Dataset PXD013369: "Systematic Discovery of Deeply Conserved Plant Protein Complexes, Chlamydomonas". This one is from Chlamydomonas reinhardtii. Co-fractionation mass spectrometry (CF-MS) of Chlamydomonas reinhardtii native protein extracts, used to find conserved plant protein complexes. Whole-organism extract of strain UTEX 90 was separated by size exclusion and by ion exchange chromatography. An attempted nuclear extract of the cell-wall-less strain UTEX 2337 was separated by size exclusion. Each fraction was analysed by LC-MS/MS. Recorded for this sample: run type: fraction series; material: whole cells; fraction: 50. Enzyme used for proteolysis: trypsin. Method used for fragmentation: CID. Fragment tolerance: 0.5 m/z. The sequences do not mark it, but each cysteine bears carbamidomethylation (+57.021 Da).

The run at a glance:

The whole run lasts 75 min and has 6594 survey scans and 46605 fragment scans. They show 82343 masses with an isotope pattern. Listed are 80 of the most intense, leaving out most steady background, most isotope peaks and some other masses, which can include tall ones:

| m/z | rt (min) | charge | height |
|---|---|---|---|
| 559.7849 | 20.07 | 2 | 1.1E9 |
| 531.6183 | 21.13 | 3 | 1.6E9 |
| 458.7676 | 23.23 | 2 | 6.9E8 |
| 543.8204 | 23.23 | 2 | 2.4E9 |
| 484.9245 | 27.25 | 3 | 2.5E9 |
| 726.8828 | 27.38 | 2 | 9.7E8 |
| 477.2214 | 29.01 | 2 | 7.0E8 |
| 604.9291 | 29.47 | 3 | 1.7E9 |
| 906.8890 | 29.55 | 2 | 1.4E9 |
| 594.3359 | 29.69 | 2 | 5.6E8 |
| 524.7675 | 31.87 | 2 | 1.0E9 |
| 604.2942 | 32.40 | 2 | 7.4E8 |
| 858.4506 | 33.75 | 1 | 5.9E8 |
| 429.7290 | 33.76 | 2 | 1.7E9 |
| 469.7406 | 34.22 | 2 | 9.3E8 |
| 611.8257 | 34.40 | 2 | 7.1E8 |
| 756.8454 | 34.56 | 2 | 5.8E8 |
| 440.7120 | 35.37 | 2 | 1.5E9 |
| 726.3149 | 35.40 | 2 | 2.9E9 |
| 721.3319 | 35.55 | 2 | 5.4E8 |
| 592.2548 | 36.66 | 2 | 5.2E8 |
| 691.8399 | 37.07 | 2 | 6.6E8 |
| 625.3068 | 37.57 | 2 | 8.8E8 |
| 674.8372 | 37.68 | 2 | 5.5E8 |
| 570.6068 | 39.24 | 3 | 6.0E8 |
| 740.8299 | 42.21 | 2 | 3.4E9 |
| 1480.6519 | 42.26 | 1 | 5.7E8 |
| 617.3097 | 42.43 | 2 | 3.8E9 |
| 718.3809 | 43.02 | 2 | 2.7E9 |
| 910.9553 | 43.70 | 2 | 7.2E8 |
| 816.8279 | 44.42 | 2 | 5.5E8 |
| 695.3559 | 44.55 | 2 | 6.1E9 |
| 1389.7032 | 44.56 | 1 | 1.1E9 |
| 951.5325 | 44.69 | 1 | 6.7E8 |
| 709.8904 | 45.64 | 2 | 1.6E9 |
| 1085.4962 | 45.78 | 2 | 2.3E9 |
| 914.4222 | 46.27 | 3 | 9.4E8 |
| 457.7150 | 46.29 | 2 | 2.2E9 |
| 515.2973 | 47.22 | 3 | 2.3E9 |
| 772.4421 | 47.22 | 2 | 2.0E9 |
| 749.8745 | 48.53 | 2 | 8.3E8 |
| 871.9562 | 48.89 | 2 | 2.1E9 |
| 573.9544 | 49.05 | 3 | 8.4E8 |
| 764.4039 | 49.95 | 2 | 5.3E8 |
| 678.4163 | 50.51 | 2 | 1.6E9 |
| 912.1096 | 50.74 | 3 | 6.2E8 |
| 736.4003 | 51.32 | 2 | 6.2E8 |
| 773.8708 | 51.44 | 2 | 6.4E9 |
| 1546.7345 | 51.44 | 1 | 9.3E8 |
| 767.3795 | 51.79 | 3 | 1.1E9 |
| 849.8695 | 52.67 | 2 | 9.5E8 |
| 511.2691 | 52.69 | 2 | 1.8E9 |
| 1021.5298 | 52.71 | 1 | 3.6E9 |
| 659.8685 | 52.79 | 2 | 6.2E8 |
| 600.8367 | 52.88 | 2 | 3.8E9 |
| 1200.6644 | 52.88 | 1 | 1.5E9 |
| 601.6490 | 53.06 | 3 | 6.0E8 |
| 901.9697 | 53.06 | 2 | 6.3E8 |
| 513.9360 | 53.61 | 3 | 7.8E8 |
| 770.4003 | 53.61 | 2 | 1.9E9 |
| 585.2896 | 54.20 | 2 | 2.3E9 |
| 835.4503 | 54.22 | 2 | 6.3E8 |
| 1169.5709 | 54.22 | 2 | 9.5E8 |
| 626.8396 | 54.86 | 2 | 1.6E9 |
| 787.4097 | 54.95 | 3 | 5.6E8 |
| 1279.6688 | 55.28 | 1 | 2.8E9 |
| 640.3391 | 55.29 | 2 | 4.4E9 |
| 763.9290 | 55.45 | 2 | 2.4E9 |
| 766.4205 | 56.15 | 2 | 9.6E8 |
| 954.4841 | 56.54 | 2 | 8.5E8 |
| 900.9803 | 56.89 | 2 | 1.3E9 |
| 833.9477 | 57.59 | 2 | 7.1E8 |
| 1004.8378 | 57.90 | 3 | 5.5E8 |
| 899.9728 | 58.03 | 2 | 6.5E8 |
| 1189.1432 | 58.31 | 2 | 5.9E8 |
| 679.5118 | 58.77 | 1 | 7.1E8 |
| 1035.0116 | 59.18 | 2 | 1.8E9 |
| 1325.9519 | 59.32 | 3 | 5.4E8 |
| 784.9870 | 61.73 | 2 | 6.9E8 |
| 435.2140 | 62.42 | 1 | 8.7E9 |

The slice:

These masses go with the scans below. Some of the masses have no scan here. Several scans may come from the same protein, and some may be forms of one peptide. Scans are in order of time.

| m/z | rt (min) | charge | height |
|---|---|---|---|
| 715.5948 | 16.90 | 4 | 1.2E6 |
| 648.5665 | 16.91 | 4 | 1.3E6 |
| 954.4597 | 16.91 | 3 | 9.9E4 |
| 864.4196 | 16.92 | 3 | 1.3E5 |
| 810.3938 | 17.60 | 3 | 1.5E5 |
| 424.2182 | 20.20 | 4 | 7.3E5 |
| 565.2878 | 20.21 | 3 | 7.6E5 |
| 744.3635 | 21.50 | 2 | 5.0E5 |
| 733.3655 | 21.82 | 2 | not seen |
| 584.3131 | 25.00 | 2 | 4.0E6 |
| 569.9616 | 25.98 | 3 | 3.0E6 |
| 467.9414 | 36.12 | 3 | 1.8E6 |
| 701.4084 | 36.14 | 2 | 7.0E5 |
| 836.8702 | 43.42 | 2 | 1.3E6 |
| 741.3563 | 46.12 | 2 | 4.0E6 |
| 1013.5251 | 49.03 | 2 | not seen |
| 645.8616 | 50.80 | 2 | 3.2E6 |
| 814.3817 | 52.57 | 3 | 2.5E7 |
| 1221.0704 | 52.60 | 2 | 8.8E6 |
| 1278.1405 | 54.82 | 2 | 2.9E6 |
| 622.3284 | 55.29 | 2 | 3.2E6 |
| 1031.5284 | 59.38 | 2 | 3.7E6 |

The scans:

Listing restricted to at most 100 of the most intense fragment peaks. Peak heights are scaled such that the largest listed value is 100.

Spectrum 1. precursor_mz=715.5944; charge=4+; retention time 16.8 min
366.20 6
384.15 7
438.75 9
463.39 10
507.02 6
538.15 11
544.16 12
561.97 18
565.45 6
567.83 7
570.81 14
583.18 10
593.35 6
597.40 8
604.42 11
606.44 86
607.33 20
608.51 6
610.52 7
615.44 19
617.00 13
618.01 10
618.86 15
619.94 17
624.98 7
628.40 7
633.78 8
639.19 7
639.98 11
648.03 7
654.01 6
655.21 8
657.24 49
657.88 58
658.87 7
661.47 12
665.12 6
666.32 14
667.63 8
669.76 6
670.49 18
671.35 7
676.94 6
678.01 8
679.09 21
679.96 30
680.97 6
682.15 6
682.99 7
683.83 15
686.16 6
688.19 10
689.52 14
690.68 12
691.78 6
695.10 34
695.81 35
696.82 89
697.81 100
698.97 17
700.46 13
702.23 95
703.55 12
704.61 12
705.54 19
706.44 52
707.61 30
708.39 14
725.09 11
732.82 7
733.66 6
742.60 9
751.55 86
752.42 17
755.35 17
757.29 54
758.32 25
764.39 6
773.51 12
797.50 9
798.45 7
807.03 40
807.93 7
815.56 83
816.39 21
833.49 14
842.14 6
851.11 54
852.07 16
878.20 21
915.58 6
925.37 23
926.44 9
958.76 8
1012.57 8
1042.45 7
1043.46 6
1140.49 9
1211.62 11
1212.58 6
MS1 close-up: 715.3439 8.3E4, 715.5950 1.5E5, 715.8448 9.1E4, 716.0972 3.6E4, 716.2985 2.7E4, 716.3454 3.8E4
Plausible peptides:
1. EPPAAHTAPASQAQSTPGASGPAAEKEDGK with an M+1 precursor | 0.98
Protein: Uncharacterized protein (CHLRE_12g515600v5, A0A2K3D3T1)
Peak assignments:
705.54 y6
751.55 y16++
815.56 y17++
851.11 y18++
615.44 b13++
773.51 b16++
757.29 b8-H2O
925.37 b10-H2O
1012.57 b11-H2O
1140.49 b12-H2O
1211.62 b13-H2O
657.24 y14++ or y21-H2O+++
758.32 b8-H2O 13C
926.44 b10-H2O 13C

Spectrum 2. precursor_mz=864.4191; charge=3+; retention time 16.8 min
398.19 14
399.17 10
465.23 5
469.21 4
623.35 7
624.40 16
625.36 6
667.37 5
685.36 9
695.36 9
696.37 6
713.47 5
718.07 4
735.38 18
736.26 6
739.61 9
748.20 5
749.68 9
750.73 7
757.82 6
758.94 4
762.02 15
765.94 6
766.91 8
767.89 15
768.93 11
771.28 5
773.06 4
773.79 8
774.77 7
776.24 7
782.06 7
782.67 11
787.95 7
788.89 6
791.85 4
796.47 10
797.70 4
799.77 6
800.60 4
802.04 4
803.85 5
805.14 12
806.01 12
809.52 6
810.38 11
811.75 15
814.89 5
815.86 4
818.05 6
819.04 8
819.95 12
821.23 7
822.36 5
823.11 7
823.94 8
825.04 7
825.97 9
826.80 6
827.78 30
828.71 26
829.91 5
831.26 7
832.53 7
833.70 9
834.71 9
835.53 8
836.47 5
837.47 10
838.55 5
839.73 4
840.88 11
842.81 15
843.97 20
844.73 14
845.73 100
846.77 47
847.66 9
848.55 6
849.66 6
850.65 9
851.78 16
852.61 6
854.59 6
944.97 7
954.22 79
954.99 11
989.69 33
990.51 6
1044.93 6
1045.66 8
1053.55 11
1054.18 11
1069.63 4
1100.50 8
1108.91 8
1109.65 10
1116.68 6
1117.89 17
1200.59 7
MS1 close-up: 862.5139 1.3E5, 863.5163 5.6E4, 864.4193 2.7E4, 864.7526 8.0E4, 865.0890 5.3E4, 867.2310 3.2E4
Plausible peptides:
1. ASAQQQAPAESPPKPSTSGHGTDVSR | 0.99
Protein: Uncharacterized protein (CHLRE_12g515600v5, A0A2K3D3T1)
Peak assignments:
771.28 y7
1200.59 y12
713.47 y14++
762.02 y15++
954.22 y19++
989.69 y20++
1053.55 y21++
1117.89 y22++
685.36 b7
1069.63 b11
810.38 y8-H2O

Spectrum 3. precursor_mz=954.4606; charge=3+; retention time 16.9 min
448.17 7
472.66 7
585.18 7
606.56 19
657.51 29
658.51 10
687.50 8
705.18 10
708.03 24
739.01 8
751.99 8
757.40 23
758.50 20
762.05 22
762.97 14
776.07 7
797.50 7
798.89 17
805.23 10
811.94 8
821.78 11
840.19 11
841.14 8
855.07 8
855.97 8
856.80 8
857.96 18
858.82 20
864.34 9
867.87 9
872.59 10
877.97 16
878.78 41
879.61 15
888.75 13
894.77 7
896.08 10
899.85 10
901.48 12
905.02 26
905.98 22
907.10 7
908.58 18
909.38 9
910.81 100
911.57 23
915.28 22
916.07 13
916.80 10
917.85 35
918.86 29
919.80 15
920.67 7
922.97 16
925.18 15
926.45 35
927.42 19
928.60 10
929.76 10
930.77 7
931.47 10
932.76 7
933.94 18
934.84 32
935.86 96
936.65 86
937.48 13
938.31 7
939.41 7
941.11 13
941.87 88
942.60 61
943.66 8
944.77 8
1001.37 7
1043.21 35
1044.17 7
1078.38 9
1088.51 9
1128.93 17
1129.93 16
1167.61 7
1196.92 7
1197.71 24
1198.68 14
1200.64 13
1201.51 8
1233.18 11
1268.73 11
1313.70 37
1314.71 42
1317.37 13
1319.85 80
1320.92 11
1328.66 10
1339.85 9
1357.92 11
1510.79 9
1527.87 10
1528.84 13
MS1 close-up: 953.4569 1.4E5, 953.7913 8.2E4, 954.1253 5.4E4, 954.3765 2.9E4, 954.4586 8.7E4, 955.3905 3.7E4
Plausible peptides:
1. EPPAAHTAPASQAQSTPGASGPAAEKEDGK with an M+3 precursor | 0.45
2. EPPAAHTAPASQAQ[+0.9840]STPGASGPAAEKEDGK with an M+2 precursor | 0.30
3. EPPAAHTAPASQ[+0.9840]AQSTPGASGPAAEKEDGK with an M+2 precursor | 0.20
The extra dalton could be deamidation or an isotope peak.
Protein: Uncharacterized protein (CHLRE_12g515600v5, A0A2K3D3T1)
Peak assignments (first sequence):
705.18 y6
1001.37 y10
1088.51 y11
1313.70 y14
708.03 y15++
915.28 y19++
1078.38 y23++
1128.93 y24++
910.81 y29+++
585.18 b6-H2O
757.40 b8-H2O

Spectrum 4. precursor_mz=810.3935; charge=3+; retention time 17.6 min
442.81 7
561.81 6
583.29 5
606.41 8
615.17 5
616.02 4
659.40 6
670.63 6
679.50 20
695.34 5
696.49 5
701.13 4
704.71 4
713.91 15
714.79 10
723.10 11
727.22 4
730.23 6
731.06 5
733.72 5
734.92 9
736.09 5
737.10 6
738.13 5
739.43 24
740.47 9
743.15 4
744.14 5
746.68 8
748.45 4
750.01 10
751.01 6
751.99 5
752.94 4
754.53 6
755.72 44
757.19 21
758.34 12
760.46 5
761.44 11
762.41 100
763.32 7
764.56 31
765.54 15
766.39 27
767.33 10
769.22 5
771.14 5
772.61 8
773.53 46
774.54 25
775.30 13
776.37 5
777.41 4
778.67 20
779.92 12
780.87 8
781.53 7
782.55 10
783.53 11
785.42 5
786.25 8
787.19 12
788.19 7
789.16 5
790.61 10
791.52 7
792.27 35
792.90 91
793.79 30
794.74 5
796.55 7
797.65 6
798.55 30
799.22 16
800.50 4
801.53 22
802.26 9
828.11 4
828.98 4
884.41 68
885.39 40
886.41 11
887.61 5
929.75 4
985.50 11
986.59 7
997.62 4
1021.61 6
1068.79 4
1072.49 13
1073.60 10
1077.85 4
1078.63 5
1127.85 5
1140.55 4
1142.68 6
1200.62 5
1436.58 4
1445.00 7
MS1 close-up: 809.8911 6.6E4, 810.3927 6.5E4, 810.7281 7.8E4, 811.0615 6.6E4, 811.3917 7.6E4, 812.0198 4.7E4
Plausible peptides:
1. EPPAAHTAPASQAQSTPGASGPAAEK | 0.90
Protein: Uncharacterized protein (CHLRE_12g515600v5, A0A2K3D3T1)
Peak assignments:
659.40 y7
730.23 y8
787.19 y9
884.41 y10
985.50 y11
1072.49 y12
1200.62 y13
828.11 y18++
679.50 b14++
723.10 b15++
773.53 b16++
757.19 b8-H2O
1140.55 b12-H2O
606.41 b13-H2O++
713.91 b15-H2O++
764.56 b16-H2O++
734.92 y16-H2O++ or y24+++
758.34 b8-H2O 13C
788.19 y9 13C
885.39 y10 13C
986.59 y11 13C
1073.60 y12 13C

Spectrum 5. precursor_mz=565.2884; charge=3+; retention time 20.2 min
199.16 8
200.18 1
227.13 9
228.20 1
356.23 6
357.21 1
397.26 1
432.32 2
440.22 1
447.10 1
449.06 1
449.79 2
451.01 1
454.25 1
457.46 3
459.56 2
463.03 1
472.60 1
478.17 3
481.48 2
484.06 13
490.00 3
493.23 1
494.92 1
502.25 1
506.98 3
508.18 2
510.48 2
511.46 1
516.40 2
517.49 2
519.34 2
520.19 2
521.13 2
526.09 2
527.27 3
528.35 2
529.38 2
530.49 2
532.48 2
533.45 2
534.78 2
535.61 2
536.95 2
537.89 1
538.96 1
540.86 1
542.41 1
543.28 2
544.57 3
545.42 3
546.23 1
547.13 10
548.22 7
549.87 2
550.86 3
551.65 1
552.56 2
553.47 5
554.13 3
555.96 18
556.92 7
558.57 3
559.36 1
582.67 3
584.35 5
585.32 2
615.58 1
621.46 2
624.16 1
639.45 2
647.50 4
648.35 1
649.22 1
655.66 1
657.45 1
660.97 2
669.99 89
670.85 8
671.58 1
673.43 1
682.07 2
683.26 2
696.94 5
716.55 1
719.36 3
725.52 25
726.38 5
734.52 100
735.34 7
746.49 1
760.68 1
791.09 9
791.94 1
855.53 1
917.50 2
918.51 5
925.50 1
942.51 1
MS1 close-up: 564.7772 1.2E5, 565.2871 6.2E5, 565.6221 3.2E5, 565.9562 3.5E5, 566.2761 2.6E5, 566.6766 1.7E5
Plausible peptides:
1. LLEPNDDTLNEHKR | 0.99
Protein: Branchpoint-bridging protein (CHLRE_09g386731v5, A0A2K3DCF2)
Peak assignments:
669.99 y11++
734.52 y12++
791.09 y13++
227.13 b2
356.23 b3
725.52 y12-H2O++
484.06 y12-H2O+++
199.16 a2
357.21 b3 13C

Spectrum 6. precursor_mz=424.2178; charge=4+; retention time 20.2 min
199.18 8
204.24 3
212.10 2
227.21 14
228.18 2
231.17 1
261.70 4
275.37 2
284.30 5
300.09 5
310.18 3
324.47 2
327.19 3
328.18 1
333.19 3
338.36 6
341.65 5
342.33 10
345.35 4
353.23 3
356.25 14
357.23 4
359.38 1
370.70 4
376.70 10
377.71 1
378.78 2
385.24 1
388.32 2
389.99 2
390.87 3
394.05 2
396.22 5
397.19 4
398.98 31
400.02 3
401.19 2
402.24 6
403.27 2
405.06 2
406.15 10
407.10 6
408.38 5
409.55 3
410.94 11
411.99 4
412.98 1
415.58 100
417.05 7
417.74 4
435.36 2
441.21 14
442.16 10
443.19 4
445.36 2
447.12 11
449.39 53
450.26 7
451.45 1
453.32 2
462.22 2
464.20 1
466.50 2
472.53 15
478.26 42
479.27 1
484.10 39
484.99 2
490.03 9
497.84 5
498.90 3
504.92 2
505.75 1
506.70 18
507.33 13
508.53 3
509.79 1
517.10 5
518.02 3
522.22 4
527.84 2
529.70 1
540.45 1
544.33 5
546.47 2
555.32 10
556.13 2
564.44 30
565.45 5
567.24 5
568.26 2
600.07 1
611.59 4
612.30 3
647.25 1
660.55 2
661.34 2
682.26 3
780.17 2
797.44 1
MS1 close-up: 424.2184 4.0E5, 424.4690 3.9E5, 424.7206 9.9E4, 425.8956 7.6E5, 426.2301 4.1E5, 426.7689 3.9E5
Plausible peptides:
1. LLEPNDDTLNEHKR | 0.99
Protein: Branchpoint-bridging protein (CHLRE_09g386731v5, A0A2K3DCF2)
Peak assignments:
342.33 y5++
449.39 y7++
564.44 y9++
376.70 y9+++
447.12 y11+++
490.03 y12+++
227.21 b2
356.25 b3
567.24 b5
682.26 b6
555.32 y9-H2O++
199.18 a2
398.98 y6++ or b7++
506.70 y8++ or b9++
357.23 b3 13C
568.26 b5 13C

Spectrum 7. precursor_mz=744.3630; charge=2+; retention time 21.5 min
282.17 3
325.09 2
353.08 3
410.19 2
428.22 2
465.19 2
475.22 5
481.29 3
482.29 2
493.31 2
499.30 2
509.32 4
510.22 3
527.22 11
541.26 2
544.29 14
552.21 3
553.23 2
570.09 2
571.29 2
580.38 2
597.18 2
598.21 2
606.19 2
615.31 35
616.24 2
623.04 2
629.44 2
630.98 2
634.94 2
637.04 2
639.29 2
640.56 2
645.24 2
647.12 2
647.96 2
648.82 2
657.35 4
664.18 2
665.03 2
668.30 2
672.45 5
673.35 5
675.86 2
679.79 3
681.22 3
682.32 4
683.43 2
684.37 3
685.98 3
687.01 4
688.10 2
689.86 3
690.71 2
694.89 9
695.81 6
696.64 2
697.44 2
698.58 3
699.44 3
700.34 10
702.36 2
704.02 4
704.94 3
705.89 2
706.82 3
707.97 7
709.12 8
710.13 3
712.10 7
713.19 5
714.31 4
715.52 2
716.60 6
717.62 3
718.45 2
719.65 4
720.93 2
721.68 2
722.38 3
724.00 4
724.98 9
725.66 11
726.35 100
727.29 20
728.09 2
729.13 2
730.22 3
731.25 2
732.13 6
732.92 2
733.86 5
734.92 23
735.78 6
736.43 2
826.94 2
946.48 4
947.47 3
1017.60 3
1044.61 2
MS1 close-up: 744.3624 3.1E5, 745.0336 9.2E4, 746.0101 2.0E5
Plausible peptides: unknown

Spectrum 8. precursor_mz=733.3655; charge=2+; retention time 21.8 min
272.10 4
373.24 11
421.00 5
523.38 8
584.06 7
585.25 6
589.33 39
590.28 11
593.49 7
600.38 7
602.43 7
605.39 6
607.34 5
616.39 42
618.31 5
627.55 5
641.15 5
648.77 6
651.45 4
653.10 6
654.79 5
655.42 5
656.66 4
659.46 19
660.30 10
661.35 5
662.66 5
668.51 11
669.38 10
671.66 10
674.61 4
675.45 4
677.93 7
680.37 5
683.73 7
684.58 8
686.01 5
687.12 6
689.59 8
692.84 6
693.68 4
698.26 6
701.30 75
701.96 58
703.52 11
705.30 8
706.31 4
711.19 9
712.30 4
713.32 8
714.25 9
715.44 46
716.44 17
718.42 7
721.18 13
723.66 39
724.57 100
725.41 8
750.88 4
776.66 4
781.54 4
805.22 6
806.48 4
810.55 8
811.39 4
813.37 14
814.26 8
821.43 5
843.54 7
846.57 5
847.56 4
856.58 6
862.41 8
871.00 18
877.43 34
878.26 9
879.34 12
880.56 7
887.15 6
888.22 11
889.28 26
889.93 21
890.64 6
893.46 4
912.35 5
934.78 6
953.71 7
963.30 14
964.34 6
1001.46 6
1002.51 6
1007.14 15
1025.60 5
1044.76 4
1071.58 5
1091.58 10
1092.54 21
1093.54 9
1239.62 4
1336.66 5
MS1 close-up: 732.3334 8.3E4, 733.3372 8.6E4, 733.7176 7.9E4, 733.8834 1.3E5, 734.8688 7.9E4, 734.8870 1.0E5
Plausible peptides: not identified

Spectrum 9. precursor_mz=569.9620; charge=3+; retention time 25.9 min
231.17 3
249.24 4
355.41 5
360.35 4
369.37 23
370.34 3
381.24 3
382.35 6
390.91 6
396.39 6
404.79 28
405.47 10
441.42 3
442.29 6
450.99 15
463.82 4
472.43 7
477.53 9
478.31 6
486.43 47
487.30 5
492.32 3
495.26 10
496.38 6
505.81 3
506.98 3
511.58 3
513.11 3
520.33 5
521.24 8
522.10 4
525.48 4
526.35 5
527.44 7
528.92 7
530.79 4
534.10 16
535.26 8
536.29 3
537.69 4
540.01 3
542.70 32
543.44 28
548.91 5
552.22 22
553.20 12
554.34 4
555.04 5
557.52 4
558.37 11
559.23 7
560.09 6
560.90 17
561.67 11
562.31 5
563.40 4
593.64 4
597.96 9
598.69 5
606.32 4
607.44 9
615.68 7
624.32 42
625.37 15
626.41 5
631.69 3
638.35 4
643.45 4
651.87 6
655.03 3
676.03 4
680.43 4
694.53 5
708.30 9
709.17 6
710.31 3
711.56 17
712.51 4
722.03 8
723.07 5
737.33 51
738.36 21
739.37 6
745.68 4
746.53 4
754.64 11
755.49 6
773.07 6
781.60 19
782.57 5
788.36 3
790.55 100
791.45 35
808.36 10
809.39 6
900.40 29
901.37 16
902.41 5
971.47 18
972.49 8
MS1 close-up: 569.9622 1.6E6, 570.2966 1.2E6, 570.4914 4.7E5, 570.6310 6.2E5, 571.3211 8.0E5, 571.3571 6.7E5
Plausible peptides:
1. KHKDEVAYLENYAK | 0.99
Protein: 28 kDa inner dynein arm light chain, axonemal (IDA4, Q39604)
Peak assignments:
381.24 y3
495.26 y4
624.32 y5
900.40 y7
450.99 y7++
790.55 y13++
638.35 b5
808.36 b7
404.79 b7++
542.70 b9++
607.44 b10++
369.37 b6++ or y6++
486.43 y8++ or b8++
737.33 y6 or b6
781.60 b13++ or y13-H2O++
971.47 y8 or b8
625.37 y5 13C
809.39 b7 13C
901.37 y7 13C

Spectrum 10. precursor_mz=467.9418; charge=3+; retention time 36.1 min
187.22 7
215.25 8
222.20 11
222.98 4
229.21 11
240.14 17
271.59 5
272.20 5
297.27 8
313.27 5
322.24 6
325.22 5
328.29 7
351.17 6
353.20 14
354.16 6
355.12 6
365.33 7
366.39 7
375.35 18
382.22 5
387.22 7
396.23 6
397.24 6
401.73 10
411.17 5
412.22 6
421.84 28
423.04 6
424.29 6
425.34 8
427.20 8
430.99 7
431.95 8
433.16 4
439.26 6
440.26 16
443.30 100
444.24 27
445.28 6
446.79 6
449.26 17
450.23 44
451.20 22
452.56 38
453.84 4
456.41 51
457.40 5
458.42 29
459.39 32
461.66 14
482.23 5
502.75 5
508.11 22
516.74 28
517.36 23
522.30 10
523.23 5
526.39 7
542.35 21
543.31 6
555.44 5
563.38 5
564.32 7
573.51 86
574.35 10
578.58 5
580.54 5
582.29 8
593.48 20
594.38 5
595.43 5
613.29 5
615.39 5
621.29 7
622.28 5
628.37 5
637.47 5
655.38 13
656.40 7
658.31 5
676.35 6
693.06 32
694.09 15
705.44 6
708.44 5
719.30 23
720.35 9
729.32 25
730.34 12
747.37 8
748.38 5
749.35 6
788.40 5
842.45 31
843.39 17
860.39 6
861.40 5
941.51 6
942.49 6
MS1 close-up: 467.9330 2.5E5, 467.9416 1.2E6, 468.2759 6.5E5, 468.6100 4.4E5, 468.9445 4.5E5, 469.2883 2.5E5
Plausible peptides:
1. QQLETFLVPAKK | 0.99
Protein: 28 kDa inner dynein arm light chain, axonemal (IDA4, Q39604)
Peak assignments:
443.30 y4
222.20 y4++
542.35 y5
655.38 y6
401.73 y7++
452.56 y8++
516.74 y9++
573.51 y10++
747.37 b6
860.39 b7
240.14 b2-NH3
353.20 b3-NH3
582.29 b5-H2O
729.32 b6-H2O
842.45 b7-H2O
421.84 b7-H2O++
229.21 a2
425.34 y4-H2O or y11+++
444.24 y4 13C
543.31 y5 13C
656.40 y6 13C
730.34 b6-H2O 13C
748.38 b6 13C
843.39 b7-H2O 13C

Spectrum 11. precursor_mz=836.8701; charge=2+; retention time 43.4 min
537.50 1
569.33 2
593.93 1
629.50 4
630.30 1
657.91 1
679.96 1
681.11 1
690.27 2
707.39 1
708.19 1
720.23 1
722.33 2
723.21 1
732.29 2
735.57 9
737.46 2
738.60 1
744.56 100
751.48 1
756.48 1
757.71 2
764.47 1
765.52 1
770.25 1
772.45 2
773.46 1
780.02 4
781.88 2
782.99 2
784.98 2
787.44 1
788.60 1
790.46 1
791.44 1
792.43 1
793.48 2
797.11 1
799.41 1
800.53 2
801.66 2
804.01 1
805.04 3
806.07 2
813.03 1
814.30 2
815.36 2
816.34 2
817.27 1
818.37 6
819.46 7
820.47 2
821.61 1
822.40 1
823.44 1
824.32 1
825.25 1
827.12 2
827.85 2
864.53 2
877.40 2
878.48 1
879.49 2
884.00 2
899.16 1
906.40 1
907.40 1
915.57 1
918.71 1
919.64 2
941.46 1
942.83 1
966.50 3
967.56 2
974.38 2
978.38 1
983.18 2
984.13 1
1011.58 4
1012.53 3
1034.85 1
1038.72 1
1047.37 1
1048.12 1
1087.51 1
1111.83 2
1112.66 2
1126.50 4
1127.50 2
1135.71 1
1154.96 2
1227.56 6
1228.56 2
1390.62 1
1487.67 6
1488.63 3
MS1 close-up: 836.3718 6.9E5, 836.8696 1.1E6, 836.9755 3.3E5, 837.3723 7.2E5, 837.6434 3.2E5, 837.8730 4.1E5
Plausible peptides:
1. NAPYTCSFYSYATK | 0.99
Protein: SRCR domain-containing protein (CHLRE_10g458900v5, A0A2K3DBQ8)
Peak assignments:
732.29 y6
966.50 y8
1126.50 y9
1227.56 y10
1487.67 y12
744.56 y12++
780.02 y13++
735.57 y12-H2O++
967.56 y8 13C
1127.50 y9 13C
1228.56 y10 13C
1488.63 y12 13C

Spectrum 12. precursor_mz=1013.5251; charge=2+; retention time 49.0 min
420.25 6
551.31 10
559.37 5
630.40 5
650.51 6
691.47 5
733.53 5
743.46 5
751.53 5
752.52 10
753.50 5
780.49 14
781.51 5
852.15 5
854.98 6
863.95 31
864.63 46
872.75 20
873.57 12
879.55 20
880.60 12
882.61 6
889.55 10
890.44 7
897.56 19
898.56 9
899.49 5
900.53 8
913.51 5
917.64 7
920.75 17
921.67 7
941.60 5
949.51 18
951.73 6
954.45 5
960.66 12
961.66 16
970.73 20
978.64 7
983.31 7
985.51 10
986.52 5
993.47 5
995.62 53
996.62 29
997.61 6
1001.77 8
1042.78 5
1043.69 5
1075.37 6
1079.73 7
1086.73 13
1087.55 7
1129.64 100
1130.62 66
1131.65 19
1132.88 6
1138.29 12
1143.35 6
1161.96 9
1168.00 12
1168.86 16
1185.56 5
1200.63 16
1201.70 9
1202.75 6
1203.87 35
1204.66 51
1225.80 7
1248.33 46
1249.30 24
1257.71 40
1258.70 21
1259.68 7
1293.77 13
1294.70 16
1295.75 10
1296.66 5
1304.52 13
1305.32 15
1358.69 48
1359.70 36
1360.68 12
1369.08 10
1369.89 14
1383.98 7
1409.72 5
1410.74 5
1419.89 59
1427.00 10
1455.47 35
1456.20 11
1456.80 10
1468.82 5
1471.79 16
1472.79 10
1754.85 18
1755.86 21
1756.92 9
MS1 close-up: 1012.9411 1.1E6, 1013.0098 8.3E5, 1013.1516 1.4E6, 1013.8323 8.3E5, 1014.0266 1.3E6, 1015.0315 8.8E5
Plausible peptides:
1. VSLPSAITGAPDSSLAATDPR | 0.99
Protein: Branchpoint-bridging protein (CHLRE_09g386731v5, A0A2K3DCF2)
Peak assignments:
559.37 y5
630.40 y6
743.46 y7
917.64 y9
1129.64 y11
1200.63 y12
1257.71 y13
1358.69 y14
1471.79 y15
863.95 y18++
920.75 y19++
897.56 b10
1754.85 b19
900.53 y9-NH3
854.98 y18-H2O++
650.51 b7-H2O
751.53 b8-H2O
879.55 b10-H2O
880.60 b10-H2O 13C
898.56 b10 13C
1130.62 y11 13C
1201.70 y12 13C
1258.70 y13 13C
1359.70 y14 13C
1472.79 y15 13C
1755.86 b19 13C

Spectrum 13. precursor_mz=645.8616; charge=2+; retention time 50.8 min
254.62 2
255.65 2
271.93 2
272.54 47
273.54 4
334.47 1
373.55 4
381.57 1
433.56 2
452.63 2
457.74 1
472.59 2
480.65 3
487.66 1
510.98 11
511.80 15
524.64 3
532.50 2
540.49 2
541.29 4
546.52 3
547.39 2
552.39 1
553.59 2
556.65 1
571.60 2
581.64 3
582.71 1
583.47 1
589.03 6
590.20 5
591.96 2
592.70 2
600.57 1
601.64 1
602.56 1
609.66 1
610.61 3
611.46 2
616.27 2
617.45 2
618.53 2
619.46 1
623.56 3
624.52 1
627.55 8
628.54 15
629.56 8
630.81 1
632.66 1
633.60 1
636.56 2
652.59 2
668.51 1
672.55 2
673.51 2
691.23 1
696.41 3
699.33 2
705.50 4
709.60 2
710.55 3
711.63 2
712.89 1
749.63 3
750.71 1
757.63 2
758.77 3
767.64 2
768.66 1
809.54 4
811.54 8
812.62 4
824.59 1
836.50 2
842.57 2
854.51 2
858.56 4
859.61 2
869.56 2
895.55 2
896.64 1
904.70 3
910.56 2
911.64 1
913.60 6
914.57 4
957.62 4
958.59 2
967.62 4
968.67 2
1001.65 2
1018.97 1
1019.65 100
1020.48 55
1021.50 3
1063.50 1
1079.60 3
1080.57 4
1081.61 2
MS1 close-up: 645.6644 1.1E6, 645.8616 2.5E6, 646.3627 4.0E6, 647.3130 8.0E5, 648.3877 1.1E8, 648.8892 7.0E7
Plausible peptides: not identified

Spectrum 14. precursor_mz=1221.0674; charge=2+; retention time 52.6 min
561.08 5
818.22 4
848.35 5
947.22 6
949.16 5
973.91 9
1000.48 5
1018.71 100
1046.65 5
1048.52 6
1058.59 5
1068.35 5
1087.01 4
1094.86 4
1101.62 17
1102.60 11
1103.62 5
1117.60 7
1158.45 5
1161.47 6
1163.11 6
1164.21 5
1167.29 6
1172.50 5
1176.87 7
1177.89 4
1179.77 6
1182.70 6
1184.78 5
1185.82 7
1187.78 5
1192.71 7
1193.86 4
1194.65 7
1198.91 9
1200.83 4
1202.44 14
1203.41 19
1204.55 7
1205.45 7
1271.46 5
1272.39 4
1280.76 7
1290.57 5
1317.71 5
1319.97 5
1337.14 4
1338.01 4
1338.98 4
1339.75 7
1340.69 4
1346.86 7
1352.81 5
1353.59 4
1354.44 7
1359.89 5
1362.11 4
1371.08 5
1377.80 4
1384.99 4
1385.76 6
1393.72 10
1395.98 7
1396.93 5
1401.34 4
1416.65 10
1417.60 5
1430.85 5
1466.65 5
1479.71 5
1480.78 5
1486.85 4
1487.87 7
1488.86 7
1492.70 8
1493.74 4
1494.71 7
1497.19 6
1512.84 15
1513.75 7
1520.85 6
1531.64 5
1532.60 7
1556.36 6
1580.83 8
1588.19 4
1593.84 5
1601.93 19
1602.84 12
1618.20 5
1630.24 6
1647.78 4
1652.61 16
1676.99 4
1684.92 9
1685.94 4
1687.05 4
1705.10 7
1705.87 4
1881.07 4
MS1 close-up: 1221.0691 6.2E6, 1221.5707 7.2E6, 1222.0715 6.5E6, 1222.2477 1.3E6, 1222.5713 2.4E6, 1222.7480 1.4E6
Plausible peptides:
1. SMFEPYGHVLYAVVATDGAGNSR | 0.90
Protein: Branchpoint-bridging protein (CHLRE_09g386731v5, A0A2K3DCF2)
Peak assignments:
848.35 y9
1046.65 y11
1117.60 y12
1280.76 y13
1393.72 y14
1492.70 y15
973.91 y19++
1048.52 b9
1161.47 b10
1494.71 b13
1593.84 b14
1493.74 y15 13C

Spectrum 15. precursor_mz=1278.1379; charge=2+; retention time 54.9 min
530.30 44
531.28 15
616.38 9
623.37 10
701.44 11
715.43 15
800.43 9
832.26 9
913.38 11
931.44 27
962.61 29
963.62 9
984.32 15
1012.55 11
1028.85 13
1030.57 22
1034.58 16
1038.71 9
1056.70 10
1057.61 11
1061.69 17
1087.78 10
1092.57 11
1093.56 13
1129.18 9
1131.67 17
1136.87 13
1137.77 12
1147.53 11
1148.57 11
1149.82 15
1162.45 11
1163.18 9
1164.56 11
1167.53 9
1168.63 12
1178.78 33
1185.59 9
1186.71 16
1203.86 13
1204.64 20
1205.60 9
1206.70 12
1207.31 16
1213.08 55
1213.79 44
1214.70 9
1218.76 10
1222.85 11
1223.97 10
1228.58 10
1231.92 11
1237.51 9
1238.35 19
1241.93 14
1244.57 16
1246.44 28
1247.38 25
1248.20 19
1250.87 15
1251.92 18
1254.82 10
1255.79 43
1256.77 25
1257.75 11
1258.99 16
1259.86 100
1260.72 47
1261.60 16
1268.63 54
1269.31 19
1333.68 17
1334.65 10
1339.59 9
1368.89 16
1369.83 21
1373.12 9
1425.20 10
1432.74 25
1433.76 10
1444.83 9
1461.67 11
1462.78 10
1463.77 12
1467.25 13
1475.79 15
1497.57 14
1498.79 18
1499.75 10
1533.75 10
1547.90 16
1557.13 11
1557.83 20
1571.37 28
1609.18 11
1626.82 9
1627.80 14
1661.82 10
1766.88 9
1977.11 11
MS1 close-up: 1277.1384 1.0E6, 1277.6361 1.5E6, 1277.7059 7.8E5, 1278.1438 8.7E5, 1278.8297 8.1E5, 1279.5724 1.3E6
Plausible peptides:
1. ETGICPIREELYAQTFDELIR with an M+2 precursor | 0.75
2. ETGICPIREELYAQ[+0.9840]TFDELIR with an M+1 precursor | 0.10
The extra dalton could be deamidation or an isotope peak.
Protein: 28 kDa inner dynein arm light chain, axonemal (IDA4, Q39604)
Peak assignments (first sequence):
530.30 y4
1092.57 y9
1255.79 y10
1368.89 y11
1497.57 y12
1626.82 y13
1213.08 y20++
1056.70 b9
1185.59 b10
1461.67 b12
1167.53 b10-H2O
1168.63 b10-NH3
531.28 y4 13C
1256.77 y10 13C
1462.78 b12 13C

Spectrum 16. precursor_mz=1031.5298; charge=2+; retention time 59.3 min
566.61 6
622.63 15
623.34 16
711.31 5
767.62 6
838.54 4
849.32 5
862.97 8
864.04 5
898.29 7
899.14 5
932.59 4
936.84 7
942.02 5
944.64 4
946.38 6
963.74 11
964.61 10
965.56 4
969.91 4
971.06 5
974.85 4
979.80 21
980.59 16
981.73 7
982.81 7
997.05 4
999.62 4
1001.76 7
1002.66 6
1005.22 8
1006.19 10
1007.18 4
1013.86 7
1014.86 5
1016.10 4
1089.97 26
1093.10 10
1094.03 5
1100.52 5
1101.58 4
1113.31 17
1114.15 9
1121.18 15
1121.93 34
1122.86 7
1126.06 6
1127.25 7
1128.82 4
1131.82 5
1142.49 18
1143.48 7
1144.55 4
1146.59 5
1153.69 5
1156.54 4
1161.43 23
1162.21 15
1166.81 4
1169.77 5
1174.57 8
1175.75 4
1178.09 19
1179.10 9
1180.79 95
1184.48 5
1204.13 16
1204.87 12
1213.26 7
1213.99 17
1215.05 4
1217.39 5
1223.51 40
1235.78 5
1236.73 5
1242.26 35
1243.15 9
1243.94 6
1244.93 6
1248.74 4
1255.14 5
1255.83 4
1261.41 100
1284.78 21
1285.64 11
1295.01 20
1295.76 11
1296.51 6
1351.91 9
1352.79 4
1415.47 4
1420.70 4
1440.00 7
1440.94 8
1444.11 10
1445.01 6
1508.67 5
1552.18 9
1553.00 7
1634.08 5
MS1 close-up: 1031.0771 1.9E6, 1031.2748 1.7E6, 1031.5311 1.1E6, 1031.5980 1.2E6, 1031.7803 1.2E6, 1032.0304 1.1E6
Plausible peptides:
1. LRAGAGSPGADRVSGSGAGGHPK | 0.35
2. anything else | 0.65
Protein: Uncharacterized protein (CHLRE_07g357550v5, A0A2K3DLQ9), if the peptide is right
Peak assignments:
623.34 y7
838.54 b10
1295.76 y14 or b14

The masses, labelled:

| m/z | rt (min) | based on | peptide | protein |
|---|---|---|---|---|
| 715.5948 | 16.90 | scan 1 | EPPAAHTAPASQAQSTPGASGPAAEKEDGK with an M+1 precursor | Uncharacterized protein (A0A2K3D3T1) |
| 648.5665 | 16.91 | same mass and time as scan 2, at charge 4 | ASAQQQAPAESPPKPSTSGHGTDVSR | Uncharacterized protein (A0A2K3D3T1) |
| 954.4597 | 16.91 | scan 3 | EPPAAHTAPASQAQSTPGASGPAAEKEDGK with an M+3 precursor (uncertain) | Uncharacterized protein (A0A2K3D3T1) |
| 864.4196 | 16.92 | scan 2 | ASAQQQAPAESPPKPSTSGHGTDVSR | Uncharacterized protein (A0A2K3D3T1) |
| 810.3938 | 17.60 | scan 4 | EPPAAHTAPASQAQSTPGASGPAAEK | Uncharacterized protein (A0A2K3D3T1) |
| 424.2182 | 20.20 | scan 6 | LLEPNDDTLNEHKR | Branchpoint-bridging protein (A0A2K3DCF2) |
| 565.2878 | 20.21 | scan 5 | LLEPNDDTLNEHKR | Branchpoint-bridging protein (A0A2K3DCF2) |
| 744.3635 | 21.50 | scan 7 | no label | - |
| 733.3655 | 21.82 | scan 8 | no label | - |
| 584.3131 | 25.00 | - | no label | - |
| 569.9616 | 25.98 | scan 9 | KHKDEVAYLENYAK | IDA4 |
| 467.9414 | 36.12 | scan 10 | QQLETFLVPAKK | IDA4 |
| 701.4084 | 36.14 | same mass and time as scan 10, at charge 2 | QQLETFLVPAKK | IDA4 |
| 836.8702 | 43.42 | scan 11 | NAPYTCSFYSYATK | SRCR domain-containing protein (A0A2K3DBQ8) |
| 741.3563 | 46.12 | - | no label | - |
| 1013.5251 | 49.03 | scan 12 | VSLPSAITGAPDSSLAATDPR | Branchpoint-bridging protein (A0A2K3DCF2) |
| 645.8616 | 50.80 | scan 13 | no label | - |
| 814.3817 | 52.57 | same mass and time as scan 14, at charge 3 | SMFEPYGHVLYAVVATDGAGNSR | Branchpoint-bridging protein (A0A2K3DCF2) |
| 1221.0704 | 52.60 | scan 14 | SMFEPYGHVLYAVVATDGAGNSR | Branchpoint-bridging protein (A0A2K3DCF2) |
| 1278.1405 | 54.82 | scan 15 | ETGICPIREELYAQTFDELIR with an M+2 precursor (uncertain) | IDA4 |
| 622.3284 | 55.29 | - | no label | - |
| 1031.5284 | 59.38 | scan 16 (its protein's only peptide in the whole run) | LRAGAGSPGADRVSGSGAGGHPK (only a guess) | Uncharacterized protein (A0A2K3DLQ9), if the peptide is right (rests on one peptide) |

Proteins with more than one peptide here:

- Scans 1, 2, 3 and 4: 3 peptides of Uncharacterized protein (CHLRE_12g515600v5, A0A2K3D3T1). These scans cover residues 105-134 and 195-220 of its 495 residues.
- Scans 5, 6, 12 and 14: 3 peptides of Branchpoint-bridging protein (CHLRE_09g386731v5, A0A2K3DCF2). These scans cover residues 182-202, 374-387 and 487-509 of its 891 residues.
- Scans 9, 10 and 15: 3 peptides of 28 kDa inner dynein arm light chain, axonemal (IDA4, Q39604). These scans cover residues 101-121, 215-228 and 232-243 of its 253 residues.